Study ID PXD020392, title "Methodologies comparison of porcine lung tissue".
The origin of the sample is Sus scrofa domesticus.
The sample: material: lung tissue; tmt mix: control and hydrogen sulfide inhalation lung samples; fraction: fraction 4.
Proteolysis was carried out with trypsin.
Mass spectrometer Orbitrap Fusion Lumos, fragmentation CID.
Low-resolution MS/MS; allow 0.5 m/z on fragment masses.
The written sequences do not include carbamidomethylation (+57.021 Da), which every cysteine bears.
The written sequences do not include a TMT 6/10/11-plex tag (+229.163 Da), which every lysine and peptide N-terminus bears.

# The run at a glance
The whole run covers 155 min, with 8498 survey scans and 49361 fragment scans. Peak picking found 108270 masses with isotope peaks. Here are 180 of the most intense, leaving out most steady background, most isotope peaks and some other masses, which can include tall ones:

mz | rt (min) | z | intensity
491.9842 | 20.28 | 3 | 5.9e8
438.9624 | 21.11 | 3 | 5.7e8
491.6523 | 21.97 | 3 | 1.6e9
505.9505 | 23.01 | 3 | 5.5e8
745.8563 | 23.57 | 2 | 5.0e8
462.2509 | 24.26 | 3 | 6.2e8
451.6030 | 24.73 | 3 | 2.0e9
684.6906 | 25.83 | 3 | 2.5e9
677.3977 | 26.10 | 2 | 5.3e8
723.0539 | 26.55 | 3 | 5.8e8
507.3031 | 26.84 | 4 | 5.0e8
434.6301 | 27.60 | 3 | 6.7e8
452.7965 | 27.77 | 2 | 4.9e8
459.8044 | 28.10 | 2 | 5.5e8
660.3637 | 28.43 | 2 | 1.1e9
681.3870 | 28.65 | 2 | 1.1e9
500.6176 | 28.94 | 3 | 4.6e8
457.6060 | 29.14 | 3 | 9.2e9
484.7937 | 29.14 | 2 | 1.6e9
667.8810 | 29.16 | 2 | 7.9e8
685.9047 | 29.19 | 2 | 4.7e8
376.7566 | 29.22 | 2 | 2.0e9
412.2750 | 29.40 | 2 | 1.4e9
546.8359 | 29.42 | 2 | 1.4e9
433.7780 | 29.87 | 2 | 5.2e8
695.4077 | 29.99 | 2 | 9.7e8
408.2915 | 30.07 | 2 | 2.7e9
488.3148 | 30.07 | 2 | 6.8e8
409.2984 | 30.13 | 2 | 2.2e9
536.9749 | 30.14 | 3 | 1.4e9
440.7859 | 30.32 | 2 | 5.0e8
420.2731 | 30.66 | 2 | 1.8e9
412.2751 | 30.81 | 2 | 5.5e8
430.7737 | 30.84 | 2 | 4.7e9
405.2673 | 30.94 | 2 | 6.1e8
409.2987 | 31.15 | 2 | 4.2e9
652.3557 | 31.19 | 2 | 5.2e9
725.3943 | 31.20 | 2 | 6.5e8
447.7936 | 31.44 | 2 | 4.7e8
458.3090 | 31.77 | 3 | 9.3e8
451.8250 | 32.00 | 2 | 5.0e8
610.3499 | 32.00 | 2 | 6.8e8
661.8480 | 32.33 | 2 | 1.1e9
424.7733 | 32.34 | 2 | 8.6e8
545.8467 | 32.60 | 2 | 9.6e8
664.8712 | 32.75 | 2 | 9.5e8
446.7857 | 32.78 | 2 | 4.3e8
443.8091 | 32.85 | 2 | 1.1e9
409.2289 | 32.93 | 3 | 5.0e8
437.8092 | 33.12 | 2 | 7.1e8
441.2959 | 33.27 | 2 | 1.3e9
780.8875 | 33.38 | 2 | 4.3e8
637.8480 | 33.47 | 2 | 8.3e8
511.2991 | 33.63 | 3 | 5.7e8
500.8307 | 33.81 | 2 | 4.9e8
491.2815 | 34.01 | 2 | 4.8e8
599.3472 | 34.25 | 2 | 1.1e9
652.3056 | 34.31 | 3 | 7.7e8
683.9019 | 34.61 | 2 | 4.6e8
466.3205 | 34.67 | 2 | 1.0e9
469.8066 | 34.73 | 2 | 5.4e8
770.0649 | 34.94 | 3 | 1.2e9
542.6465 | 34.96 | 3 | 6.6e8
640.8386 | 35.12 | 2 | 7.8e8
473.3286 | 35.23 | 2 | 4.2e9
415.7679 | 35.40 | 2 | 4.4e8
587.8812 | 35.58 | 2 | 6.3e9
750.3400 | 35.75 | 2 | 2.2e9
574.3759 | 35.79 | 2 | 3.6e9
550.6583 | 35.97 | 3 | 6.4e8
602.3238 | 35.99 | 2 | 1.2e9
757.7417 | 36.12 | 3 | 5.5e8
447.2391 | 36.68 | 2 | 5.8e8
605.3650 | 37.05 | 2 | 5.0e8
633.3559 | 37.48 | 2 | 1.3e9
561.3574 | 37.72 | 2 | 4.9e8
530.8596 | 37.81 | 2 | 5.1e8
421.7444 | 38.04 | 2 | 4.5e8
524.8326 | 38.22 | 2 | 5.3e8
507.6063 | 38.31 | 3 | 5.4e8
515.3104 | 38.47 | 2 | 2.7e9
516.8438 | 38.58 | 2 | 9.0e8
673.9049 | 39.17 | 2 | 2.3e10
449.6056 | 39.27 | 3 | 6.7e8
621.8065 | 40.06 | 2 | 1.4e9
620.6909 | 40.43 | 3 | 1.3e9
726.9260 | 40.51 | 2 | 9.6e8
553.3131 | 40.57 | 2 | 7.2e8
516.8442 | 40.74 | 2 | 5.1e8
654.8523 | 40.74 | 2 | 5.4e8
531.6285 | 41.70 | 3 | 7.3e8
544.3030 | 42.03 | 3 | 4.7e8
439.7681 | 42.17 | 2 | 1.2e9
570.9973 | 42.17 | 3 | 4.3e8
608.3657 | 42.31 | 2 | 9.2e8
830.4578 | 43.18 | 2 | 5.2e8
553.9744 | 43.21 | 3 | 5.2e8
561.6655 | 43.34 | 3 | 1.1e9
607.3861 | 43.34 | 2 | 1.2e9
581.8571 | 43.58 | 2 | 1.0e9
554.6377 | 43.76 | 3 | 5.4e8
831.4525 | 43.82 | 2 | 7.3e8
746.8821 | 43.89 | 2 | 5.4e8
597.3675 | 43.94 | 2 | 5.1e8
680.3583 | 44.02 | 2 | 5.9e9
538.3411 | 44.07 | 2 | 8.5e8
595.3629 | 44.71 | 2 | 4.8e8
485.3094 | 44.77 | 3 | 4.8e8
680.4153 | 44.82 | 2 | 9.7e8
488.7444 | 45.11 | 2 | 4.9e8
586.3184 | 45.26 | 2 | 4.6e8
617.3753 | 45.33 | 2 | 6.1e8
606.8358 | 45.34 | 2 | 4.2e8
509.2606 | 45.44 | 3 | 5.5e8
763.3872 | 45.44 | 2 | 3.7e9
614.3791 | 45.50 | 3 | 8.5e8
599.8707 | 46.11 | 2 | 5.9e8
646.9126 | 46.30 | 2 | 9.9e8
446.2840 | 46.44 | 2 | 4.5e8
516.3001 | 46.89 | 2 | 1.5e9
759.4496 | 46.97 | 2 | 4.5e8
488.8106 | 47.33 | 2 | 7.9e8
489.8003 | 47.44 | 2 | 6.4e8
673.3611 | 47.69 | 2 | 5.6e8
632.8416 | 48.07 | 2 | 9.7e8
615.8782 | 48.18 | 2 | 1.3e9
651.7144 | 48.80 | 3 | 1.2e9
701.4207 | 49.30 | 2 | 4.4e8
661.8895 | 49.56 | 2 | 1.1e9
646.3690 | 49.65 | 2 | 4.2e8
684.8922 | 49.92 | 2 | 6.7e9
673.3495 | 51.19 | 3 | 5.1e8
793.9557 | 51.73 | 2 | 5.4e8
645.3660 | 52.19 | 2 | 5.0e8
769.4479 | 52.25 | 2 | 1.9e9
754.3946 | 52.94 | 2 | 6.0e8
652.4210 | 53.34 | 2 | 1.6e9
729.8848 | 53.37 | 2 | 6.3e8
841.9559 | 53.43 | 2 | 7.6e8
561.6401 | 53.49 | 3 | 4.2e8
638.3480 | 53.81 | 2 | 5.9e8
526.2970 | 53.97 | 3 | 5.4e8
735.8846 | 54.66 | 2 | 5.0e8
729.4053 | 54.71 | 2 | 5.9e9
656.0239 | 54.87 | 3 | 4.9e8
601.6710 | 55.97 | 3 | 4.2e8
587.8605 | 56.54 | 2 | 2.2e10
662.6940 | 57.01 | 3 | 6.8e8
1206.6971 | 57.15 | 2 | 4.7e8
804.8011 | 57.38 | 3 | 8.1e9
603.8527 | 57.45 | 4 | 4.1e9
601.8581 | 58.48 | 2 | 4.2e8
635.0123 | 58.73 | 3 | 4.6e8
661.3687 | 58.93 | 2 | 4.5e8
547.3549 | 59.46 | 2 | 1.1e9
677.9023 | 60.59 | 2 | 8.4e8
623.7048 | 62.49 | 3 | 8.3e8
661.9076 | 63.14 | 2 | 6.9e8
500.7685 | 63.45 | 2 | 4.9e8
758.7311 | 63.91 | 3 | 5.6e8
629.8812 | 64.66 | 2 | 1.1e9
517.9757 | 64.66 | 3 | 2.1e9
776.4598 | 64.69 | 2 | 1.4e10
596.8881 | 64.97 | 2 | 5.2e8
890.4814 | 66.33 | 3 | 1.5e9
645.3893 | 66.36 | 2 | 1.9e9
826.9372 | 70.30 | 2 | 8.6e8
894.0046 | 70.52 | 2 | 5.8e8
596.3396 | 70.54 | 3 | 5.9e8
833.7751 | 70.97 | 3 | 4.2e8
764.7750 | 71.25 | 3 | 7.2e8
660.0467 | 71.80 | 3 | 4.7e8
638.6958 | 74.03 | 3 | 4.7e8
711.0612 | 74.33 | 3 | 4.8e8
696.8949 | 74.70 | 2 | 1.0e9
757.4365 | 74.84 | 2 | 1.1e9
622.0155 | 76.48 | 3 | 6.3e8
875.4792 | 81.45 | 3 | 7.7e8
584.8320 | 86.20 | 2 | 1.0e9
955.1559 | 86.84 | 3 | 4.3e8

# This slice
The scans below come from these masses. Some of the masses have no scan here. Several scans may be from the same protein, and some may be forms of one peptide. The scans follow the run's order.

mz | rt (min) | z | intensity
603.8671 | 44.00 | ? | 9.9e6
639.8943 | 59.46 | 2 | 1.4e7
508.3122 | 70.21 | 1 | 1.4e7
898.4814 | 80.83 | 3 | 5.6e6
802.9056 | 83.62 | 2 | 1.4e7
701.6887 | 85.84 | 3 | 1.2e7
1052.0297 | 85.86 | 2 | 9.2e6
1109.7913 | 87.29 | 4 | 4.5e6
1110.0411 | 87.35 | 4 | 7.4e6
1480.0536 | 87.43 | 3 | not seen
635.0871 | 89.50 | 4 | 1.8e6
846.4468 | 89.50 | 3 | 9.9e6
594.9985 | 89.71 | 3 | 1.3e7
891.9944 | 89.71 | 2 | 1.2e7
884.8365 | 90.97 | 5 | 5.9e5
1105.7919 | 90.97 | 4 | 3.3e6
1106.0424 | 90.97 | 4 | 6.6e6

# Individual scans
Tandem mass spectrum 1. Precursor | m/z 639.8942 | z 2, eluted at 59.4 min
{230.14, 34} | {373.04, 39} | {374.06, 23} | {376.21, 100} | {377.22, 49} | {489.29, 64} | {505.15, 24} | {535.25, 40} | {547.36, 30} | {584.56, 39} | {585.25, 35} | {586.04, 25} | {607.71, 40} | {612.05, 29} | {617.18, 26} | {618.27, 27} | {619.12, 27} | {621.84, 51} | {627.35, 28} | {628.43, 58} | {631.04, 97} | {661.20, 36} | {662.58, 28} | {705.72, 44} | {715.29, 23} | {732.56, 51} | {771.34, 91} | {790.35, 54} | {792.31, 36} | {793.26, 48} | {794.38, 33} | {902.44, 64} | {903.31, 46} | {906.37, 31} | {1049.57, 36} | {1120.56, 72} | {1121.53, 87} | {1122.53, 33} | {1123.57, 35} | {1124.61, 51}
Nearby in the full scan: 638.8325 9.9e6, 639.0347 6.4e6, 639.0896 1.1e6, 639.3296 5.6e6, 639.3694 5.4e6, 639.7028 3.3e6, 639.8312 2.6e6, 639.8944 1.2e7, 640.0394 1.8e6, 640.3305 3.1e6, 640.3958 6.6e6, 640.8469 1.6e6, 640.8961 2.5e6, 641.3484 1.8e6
Labelled peaks: 376.21 y1 +K | 489.29 y2 +L | 618.27 y3 +E | 732.56 y4 +N | 902.44 y6 +GL | 547.36 b3 +FGL | 661.20 b4 +N | 790.35 b5 +E | 715.29 y4-NH3 | 631.04 precursor-H2O(2+) | 903.31 y6 iso1
Candidate: FGLNELK, 99%
Protein: ATP-binding cassette sub-family D member 3 (ABCD3, A0A0B8RZS8)

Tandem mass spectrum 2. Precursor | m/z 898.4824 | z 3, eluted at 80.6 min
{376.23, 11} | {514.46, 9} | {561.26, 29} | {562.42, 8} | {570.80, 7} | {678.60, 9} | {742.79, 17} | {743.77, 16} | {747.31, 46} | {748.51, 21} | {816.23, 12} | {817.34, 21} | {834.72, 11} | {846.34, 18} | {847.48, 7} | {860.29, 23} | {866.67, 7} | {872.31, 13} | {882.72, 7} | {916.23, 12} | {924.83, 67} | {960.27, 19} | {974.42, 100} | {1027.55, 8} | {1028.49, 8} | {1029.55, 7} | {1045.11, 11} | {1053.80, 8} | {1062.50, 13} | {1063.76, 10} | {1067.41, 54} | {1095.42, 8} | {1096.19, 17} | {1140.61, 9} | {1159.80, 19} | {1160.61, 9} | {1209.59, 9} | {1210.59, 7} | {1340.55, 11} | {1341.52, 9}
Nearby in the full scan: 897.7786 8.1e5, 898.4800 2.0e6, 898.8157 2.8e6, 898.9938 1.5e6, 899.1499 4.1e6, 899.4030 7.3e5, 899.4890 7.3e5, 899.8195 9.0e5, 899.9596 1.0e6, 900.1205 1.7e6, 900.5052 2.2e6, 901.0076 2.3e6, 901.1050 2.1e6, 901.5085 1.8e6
Labelled peaks: 376.23 y1 +K | 561.26 y3 +GQ | 747.31 y4 +W | 846.34 y5 +V | 1062.50 y7 +SE | 1209.59 y8 +F | 1027.55 b7 | 514.46 b7(2+) | 1140.61 b8 +I | 570.80 b8(2+) | 678.60 b10(2+) +SQ | 742.79 b11(2+) +E | 816.23 b12(2+) +F | 860.29 b13(2+) +S | 924.83 b14(2+) +E | 974.42 b15(2+) +V | 1067.41 b16(2+) +W | 1095.42 b17(2+) +G | 1159.80 b18(2+) +Q | 562.42 y3 iso1 | 748.51 y4 iso1 | 847.48 y5 iso1
Candidate: RQEEAALISQEFSEVWGQK, 99%
Protein: Angiotensin-converting enzyme (ACE, F1RRW5)

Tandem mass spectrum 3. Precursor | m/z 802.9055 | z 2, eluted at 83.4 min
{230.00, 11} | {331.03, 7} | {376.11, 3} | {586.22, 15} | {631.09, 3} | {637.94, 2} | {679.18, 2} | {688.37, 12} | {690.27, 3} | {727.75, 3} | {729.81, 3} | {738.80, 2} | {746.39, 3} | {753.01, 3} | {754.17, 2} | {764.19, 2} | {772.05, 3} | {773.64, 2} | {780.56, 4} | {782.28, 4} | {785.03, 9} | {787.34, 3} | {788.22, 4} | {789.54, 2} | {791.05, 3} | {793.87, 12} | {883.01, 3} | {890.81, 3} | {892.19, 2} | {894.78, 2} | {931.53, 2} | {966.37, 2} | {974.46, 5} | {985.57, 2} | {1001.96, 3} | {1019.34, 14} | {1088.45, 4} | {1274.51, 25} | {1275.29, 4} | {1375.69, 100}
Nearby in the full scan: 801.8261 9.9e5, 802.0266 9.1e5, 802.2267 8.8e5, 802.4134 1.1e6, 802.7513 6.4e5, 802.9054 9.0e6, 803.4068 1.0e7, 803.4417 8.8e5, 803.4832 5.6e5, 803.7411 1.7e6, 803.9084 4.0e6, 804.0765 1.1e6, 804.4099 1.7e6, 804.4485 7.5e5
Labelled peaks: 230.00 y2 +PN | 331.03 y3 +T | 631.09 y5 +NW | 1019.34 y8 +PQY | 586.22 b3 +LGW | 974.46 b6 +PQY | 1088.45 b7 +N | 1274.51 b8 +W | 1375.69 b9 +T | 793.87 precursor-H2O(2+)
Candidate: LGWPQYNWTPN, 99%
Protein: Angiotensin-converting enzyme (ACE, F1RRW5)

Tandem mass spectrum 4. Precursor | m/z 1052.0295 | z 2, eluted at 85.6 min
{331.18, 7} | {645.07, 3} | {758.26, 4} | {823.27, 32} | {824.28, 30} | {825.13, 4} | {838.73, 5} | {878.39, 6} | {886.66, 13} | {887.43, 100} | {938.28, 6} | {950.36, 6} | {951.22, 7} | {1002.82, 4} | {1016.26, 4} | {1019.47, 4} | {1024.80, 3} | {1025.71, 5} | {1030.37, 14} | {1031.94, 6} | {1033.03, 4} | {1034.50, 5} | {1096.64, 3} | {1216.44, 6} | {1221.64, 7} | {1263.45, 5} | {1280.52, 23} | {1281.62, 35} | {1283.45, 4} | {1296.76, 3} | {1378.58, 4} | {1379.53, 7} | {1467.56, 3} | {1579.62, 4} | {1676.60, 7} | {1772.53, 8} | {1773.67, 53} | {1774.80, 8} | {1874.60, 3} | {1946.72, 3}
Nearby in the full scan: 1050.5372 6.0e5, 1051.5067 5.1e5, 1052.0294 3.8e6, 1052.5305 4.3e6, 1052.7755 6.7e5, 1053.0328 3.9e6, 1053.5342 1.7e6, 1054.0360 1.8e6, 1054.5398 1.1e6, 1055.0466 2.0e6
Labelled peaks: 823.27 y5 | 938.28 y6 +D | 1378.58 y9 +YNY | 838.73 y12(2+) +PSL | 886.66 y13(2+) +P | 331.18 b1 +T | 1280.52 b9 | 1263.45 b9-NH3
Candidate: TPPSLYNYDWWYLR, 90%
Protein: a variant or close relative of Angiotensin-converting enzyme (ACE, F1RRW5)

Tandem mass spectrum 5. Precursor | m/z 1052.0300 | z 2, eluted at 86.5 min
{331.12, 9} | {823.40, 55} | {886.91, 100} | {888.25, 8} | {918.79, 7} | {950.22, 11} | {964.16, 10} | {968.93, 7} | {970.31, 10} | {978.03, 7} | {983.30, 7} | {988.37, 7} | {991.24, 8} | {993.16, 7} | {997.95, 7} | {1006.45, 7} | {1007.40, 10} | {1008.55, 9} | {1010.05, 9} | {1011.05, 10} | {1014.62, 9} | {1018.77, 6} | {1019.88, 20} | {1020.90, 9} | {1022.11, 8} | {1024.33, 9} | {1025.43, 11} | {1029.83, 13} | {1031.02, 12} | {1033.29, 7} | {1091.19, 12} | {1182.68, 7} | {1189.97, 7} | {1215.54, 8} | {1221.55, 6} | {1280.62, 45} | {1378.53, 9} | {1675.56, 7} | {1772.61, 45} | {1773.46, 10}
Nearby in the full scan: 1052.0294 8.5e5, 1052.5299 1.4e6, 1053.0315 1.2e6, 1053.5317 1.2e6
Same precursor as scan 4. Shared peaks include scan 4's b1, b9, y5, y9 and y13(2+).
Labelled peaks: 823.40 y5 | 1215.54 y8 +NYD | 1378.53 y9 +Y | 1772.61 y13 | 886.91 y13(2+) | 331.12 b1 +T | 1280.62 b9 | 1773.46 y13 iso1
Candidate: TPPSLYNYDWWYLR, 90%
Protein: a variant or close relative of Angiotensin-converting enzyme (ACE, F1RRW5)

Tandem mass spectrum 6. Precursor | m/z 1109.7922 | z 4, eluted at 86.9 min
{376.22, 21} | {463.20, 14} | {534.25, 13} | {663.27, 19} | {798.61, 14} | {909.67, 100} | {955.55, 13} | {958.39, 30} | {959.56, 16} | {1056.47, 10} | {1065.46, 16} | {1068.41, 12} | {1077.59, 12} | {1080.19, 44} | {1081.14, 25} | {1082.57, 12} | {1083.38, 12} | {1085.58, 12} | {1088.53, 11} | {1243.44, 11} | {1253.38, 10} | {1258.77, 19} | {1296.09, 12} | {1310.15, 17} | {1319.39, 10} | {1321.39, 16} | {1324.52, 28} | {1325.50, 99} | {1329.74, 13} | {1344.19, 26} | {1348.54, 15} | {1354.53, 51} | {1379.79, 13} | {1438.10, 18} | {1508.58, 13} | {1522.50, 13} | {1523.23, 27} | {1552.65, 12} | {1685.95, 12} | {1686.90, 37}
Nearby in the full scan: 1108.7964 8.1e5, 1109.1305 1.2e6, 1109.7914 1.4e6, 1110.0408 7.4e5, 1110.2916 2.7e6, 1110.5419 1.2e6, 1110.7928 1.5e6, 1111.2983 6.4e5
Labelled peaks: 376.22 y1 +K | 463.20 y2 +S | 534.25 y3 +A | 663.27 y4 +E | 1065.46 y8 | 1310.15 y22(2+) | 958.39 b7 | 909.67 b13(2+) | 1080.19 b16(2+) +PPM(ox) | 1243.44 b19(2+) +PDN | 1324.52 b20(2+) +Y | 1438.10 b22(2+) +PE | 1522.50 b24(2+) +GI | 959.56 b7 iso1
Candidate: SGDILGWPEYQWRPPM(ox)PDNYPEGIDLVSDEAEASK, 90%
Protein: Angiotensin-converting enzyme (ACE, F1RRW5)

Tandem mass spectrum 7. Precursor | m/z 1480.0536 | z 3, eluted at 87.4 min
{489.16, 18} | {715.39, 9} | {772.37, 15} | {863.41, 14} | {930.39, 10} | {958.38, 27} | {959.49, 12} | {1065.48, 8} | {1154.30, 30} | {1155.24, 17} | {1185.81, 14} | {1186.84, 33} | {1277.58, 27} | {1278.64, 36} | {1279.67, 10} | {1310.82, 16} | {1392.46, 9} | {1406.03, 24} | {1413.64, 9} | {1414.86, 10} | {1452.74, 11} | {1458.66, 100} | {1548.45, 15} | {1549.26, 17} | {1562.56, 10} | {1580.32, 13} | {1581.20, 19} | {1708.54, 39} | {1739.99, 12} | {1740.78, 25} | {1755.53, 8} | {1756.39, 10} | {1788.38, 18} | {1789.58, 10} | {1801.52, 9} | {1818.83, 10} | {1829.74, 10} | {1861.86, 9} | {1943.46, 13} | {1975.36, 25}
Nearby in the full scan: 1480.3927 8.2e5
Labelled peaks: 863.41 y6 | 1065.48 y8 +SD | 1277.58 y10 +LV | 1739.99 y28(2+) | 1861.86 y30(2+) +GW | 489.16 b3 +SGD | 715.39 b5 +IL | 772.37 b6 +G | 1185.81 b18(2+) | 1580.32 b25(2+) | 1458.66 b11-NH3 | 930.39 a7 | 958.38 b7 or b14(2+)
Candidate: SGDILGWPEYQWRPPM(ox)PDNYPEGIDLVSDEAEASK at M+2, 40%; alternatively SGDILGWP(ox)EYQWRPPMPDNYPEGIDLVSDEAEASK at M+2, 10%; alternatively SGDILGWPEYQWRP(ox)PMPDNYPEGIDLVSDEAEASK at M+2, 10%; alternatively SGDILGWPEYQWRPP(ox)MPDNYPEGIDLVSDEAEASK at M+2, 10%
These differ only in where the modification sits.
Protein: Angiotensin-converting enzyme (ACE, F1RRW5), if the peptide is right

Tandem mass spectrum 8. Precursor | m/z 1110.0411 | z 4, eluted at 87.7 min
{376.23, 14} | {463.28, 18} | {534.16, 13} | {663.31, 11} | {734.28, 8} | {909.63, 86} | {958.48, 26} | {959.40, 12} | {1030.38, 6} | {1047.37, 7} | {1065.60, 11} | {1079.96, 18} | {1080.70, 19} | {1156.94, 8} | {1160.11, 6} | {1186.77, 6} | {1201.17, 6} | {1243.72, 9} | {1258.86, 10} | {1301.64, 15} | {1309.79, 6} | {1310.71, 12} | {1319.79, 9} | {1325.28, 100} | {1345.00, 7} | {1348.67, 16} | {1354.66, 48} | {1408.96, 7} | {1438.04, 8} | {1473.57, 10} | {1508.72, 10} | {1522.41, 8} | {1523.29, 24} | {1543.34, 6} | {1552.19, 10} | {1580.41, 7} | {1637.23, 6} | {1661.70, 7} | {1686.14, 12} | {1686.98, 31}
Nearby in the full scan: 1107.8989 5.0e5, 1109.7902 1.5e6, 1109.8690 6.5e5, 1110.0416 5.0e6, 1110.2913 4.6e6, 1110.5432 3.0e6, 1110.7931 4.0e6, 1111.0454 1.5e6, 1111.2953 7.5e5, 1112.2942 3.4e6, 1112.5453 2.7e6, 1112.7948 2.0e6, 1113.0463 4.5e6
Labelled peaks: 376.23 y1 +K | 463.28 y2 +S | 534.16 y3 +A | 663.31 y4 +E | 734.28 y5 +A | 1065.60 y8 +SDE | 1310.71 y22(2+) | 958.48 b7 | 1661.70 b12 | 909.63 b13(2+) +R | 1079.96 b16(2+) +PPM(ox) | 1243.72 b19(2+) +PDN(deam) | 1325.28 b20(2+) +Y | 1438.04 b22(2+) +PE | 1523.29 b24(2+) +GI | 1637.23 b26(2+) +DL | 1686.98 b27(2+) +V | 1047.37 y8-H2O | 1301.64 y22-H2O(2+) | 959.40 b7 iso1
Candidate: SGDILGWPEYQWRPPM(ox)PDN(deam)YPEGIDLVSDEAEASK, 30%; alternatively SGDILGWPEYQWRPPM(ox)PDNYPEGIDLVSDEAEASK at M+1, 25%; alternatively SGDILGWPEYQWRP(ox)PMPDN(deam)YPEGIDLVSDEAEASK, 10%; alternatively SGDILGWPEYQWRPP(ox)MPDN(deam)YPEGIDLVSDEAEASK, 10%
Protein: Angiotensin-converting enzyme (ACE, F1RRW5), if the peptide is right

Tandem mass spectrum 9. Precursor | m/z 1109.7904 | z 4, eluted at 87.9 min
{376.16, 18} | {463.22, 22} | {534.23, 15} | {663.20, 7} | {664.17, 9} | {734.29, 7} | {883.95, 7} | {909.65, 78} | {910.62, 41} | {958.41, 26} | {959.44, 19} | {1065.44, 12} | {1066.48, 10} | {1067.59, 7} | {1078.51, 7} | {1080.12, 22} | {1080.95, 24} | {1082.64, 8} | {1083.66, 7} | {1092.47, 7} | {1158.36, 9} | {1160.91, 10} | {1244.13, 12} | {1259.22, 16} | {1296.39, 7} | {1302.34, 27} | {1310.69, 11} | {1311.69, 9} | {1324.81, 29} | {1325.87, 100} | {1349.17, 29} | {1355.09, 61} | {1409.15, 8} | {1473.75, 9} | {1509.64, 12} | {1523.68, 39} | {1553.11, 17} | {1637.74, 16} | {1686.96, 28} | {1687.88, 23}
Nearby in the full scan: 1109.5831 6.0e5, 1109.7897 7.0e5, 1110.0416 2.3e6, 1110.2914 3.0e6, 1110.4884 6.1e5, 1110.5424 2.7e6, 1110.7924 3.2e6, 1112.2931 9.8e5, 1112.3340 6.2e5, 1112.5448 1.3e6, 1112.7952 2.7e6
The same precursor as scan 6. Recurring here: scan 6's b13(2+), b16(2+), b20(2+), y1, y2, y3, y4 and y8.
Labelled peaks: 376.16 y1 +K | 463.22 y2 +S | 534.23 y3 +A | 663.20 y4 +E | 734.29 y5 +A | 1065.44 y8 +SDE | 1355.09 y33(3+) | 958.41 b7 | 909.65 b13(2+) | 1080.12 b16(2+) +PPM(ox) | 1324.81 b20(2+) | 959.44 b7 iso1 | 1066.48 y8 iso1
Candidate: SGDILGWPEYQWRPPM(ox)PDNYPEGIDLVSDEAEASK, 90%
Protein: Angiotensin-converting enzyme (ACE, F1RRW5)

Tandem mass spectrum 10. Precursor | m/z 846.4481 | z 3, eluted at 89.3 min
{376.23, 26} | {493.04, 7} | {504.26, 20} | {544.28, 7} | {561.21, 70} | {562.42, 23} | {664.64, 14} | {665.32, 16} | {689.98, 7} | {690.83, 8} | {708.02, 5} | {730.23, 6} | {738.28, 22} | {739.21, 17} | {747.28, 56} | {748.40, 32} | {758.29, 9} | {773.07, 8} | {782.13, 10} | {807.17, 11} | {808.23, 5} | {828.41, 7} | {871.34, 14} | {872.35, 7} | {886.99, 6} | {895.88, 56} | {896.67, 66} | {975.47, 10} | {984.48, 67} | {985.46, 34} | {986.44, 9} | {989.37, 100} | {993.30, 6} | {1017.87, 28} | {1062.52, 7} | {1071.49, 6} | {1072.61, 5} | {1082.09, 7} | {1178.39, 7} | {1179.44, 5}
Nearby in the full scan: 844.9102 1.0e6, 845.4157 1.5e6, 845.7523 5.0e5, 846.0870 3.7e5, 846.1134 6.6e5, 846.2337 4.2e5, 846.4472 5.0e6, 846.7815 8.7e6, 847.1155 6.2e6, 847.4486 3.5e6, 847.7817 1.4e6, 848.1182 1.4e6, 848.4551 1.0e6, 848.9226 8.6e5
Compared with scan 2, this peptide measures about 156.10 Da lighter. Shared peaks include that scan's y1, y3, y4 and y7. Moved by the same mass, divided by the ion's charge: scan 2's b7 to 871.34 (b6 here), b8 to 984.48 (b7 here), b12(2+) to 738.28 (b11(2+) here), b13(2+) to 782.13 (b12(2+) here), b15(2+) to 895.88 (b14(2+) here).
Labelled peaks: 376.23 y1 +K | 504.26 y2 +Q | 561.21 y3 +G | 747.28 y4 +W | 975.47 y6 +EV | 1062.52 y7 +S | 758.29 b5 | 871.34 b6 +L | 984.48 b7 +I | 1071.49 b8 +S | 665.32 b10(2+) +QE | 738.28 b11(2+) +F | 782.13 b12(2+) +S | 895.88 b14(2+) +EV | 989.37 b15(2+) +W | 544.28 y3-NH3 | 828.41 y5-H2O | 773.07 b12-H2O(2+) | 886.99 b14-H2O(2+) | 748.40 y4 iso1 | 872.35 b6 iso1 | 985.46 b7 iso1
Candidate: QEEAALISQEFSEVWGQK, 99%
Protein: Angiotensin-converting enzyme (ACE, F1RRW5)

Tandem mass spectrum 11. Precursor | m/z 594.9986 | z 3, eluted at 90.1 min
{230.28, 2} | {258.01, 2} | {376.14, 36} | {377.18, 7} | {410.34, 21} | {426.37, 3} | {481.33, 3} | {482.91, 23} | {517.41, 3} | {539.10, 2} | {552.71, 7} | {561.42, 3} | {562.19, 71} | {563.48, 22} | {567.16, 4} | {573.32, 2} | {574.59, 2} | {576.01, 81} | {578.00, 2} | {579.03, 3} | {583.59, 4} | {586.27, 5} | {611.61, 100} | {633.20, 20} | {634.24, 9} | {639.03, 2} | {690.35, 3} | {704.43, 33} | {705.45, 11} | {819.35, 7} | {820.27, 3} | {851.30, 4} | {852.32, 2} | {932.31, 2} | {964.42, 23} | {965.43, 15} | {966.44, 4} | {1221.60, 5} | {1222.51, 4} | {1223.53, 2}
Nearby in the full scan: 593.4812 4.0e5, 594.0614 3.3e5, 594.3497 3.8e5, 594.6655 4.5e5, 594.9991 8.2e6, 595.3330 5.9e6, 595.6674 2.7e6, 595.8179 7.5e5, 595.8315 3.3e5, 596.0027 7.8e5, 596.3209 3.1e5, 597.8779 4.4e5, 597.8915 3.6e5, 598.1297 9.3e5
Labelled peaks: 376.14 y1 +K | 562.19 y2 +W | 633.20 y3 +A | 819.35 y4 +W | 410.34 y4(2+) | 932.31 y5 +L | 851.30 b5 | 964.42 b6 +L | 482.91 b6(2+) | 576.01 b7(2+) +W | 1221.60 b8 +A | 611.61 b8(2+) | 704.43 b9(2+) +W | 377.18 y1 iso1 | 634.24 y3 iso1 | 820.27 y4 iso1 | 852.32 b5 iso1 | 965.43 b6 iso1
Candidate: SYEELLWAWK, 99%
Protein: Angiotensin-converting enzyme (ACE, F1RRW5)

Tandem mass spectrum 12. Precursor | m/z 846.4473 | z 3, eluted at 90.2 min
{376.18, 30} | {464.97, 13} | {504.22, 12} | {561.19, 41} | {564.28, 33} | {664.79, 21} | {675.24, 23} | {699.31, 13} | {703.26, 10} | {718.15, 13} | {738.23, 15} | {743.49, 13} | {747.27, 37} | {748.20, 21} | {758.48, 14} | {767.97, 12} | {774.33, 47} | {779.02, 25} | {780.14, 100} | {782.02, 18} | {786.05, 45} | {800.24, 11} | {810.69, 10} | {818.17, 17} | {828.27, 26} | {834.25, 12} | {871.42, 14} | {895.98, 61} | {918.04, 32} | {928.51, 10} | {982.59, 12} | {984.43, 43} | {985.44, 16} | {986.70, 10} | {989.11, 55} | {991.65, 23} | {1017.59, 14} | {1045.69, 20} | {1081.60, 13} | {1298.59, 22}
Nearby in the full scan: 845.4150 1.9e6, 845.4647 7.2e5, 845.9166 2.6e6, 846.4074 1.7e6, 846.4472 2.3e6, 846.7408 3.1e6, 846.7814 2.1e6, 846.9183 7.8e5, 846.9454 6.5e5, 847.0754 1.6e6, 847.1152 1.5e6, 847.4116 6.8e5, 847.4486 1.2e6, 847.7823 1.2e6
The same precursor as scan 10. The peaks in common include scan 10's b11(2+), b12(2+), b14(2+), b15(2+), y1, y2, y3 and y4.
Labelled peaks: 376.18 y1 +K | 504.22 y2 +Q | 561.19 y3 +G | 747.27 y4 +W | 834.25 y12(2+) | 758.48 b5 | 871.42 b6 +L | 984.43 b7 +I | 664.79 b10(2+) +SQE | 738.23 b11(2+) +F | 782.02 b12(2+) +S | 895.98 b14(2+) +EV | 989.11 b15(2+) +W | 1081.60 b17(2+) or y17-H2O(2+) | 748.20 y4 iso1 | 985.44 b7 iso1
Candidate: QEEAALISQEFSEVWGQK, 90%
Protein: Angiotensin-converting enzyme (ACE, F1RRW5)

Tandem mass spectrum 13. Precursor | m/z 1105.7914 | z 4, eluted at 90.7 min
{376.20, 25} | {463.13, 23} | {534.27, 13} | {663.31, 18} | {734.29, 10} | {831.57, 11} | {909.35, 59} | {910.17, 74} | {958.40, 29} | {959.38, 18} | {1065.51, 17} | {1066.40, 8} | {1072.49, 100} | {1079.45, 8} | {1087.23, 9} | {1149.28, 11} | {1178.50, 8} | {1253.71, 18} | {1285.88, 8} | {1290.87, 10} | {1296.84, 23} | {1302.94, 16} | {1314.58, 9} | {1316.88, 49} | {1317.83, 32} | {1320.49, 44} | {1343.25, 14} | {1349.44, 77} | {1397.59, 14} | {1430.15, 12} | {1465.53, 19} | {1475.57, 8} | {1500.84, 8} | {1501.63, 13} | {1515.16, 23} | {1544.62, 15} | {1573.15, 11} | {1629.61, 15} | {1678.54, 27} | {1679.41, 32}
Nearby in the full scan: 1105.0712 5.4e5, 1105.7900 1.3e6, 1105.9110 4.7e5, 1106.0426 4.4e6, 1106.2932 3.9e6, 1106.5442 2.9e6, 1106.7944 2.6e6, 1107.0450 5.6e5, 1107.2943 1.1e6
Relative to scan 9, this peptide measures about 16.00 Da lighter. The peaks in common include that scan's b7, b13(2+), y1, y2, y3, y4, y5 and y8. Shifted by that mass, divided by the ion's charge: scan 9's b16(2+) to 1072.49, b20(2+) to 1316.88.
Labelled peaks: 376.20 y1 +K | 463.13 y2 +S | 534.27 y3 +A | 663.31 y4 +E | 734.29 y5 +A | 1065.51 y8 +SDE | 1253.71 y21(2+) | 1079.45 y26(3+) | 958.40 b7 | 1475.57 b11 | 831.57 b12(2+) +W | 909.35 b13(2+) +R | 1072.49 b16(2+) +PPM | 1178.50 b18(2+) +PD | 1316.88 b20(2+) +NY | 1430.15 b22(2+) +PE | 1515.16 b24(2+) +GI | 1678.54 b27(2+) +DLV | 959.38 b7 iso1 | 1066.40 y8 iso1
Candidate: SGDILGWPEYQWRPPMPDNYPEGIDLVSDEAEASK, 99%
Protein: Angiotensin-converting enzyme (ACE, F1RRW5)

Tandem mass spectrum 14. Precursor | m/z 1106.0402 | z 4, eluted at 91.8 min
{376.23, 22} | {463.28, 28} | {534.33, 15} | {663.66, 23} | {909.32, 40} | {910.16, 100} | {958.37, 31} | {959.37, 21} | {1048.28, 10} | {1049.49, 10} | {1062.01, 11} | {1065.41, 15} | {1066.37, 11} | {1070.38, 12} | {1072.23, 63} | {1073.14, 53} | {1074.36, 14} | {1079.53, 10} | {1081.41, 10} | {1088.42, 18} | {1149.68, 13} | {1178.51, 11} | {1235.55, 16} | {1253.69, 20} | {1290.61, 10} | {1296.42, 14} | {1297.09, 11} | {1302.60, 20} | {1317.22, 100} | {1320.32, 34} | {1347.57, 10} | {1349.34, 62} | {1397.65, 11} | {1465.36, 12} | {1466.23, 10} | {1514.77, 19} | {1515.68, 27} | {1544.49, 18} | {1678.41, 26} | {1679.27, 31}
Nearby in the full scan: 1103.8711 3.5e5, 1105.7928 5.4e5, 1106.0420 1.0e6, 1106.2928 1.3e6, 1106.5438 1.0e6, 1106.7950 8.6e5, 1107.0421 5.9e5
Labelled peaks: 376.23 y1 +K | 463.28 y2 +S | 534.33 y3 +A | 1065.41 y8 | 1302.60 y22(2+) | 958.37 b7 | 1347.57 b10 +PEY | 909.32 b13(2+) +QWR | 1072.23 b16(2+) +PPM | 1178.51 b18(2+) +PD | 1235.55 b19(2+) +N(deam) | 1317.22 b20(2+) +Y | 1515.68 b24(2+) | 1679.27 b27(2+) +DLV | 959.37 b7 iso1 | 1066.37 y8 iso1
Candidate: SGDILGWPEYQWRPPMPDN(deam)YPEGIDLVSDEAEASK, 20%; alternatively SGDILGWPEYQWRPPMPDNYPEGIDLVSDEAEASK at M+1, 10%; alternatively SGDILGWPEYQWR(cit)PPMPDNYPEGIDLVSDEAEASK, 5%
Protein: Angiotensin-converting enzyme (ACE, F1RRW5), if the peptide is right

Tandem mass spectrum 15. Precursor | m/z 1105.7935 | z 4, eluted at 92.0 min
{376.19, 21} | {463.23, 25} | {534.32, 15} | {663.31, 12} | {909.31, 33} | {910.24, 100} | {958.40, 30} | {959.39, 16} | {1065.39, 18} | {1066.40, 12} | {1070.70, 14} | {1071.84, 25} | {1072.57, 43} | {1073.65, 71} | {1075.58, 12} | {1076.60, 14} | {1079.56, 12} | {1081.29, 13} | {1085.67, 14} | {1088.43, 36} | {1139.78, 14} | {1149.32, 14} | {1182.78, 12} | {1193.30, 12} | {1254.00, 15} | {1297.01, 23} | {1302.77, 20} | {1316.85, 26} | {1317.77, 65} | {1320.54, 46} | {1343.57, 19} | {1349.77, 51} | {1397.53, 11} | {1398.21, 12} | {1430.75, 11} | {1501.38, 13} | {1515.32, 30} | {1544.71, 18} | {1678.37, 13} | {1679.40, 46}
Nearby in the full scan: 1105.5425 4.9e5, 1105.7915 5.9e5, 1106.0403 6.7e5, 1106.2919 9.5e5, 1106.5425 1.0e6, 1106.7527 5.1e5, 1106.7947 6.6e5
The same precursor as scan 13. Recurring here: that scan's b27(2+), y1, y2, y3, y4, y8, y21(2+) and y26(3+).
Labelled peaks: 376.19 y1 +K | 463.23 y2 +S | 534.32 y3 +A | 663.31 y4 +E | 1065.39 y8 | 1139.78 y19(2+) | 1254.00 y21(2+) +PM | 1079.56 y26(3+) | 1349.77 y33(3+) | 958.40 b7 | 909.31 b13(2+) | 1071.84 b16(2+) +PPM | 1316.85 b20(2+) | 1678.37 b27(2+) | 1544.71 y13-H2O | 959.39 b7 iso1 | 1066.40 y8 iso1
Candidate: SGDILGWPEYQWRPPMPDNYPEGIDLVSDEAEASK, 90%
Protein: Angiotensin-converting enzyme (ACE, F1RRW5)

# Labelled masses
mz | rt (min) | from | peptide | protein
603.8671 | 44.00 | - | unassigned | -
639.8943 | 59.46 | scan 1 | FGLNELK | ABCD3
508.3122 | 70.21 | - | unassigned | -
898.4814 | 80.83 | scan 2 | RQEEAALISQEFSEVWGQK | ACE
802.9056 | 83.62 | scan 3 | LGWPQYNWTPN | ACE
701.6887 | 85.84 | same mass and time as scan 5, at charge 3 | TPPSLYNYDWWYLR | a variant or close relative of ACE
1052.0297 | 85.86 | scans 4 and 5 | TPPSLYNYDWWYLR | a variant or close relative of ACE
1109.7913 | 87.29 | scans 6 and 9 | SGDILGWPEYQWRPPM(ox)PDNYPEGIDLVSDEAEASK | ACE
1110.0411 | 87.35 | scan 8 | SGDILGWPEYQWRPPM(ox)PDN(deam)YPEGIDLVSDEAEASK (only a guess) | ACE, if the peptide is right
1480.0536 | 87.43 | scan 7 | SGDILGWPEYQWRPPM(ox)PDNYPEGIDLVSDEAEASK at M+2 (only a guess) | ACE, if the peptide is right
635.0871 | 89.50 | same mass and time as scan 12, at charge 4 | QEEAALISQEFSEVWGQK | ACE
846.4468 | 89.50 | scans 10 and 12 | QEEAALISQEFSEVWGQK | ACE
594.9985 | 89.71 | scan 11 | SYEELLWAWK | ACE
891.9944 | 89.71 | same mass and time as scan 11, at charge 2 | SYEELLWAWK | ACE
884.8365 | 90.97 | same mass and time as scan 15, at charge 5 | SGDILGWPEYQWRPPMPDNYPEGIDLVSDEAEASK | ACE
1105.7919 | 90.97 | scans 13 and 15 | SGDILGWPEYQWRPPMPDNYPEGIDLVSDEAEASK | ACE
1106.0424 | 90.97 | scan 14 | SGDILGWPEYQWRPPMPDN(deam)YPEGIDLVSDEAEASK (only a guess) | ACE, if the peptide is right

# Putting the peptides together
- Scans 2, 3, 4, 5, 6, 9, 10, 11, 12, 13 and 15: 6 peptides of Angiotensin-converting enzyme (ACE, F1RRW5) or of its close relatives. Scans 7, 8 and 14 may belong here too.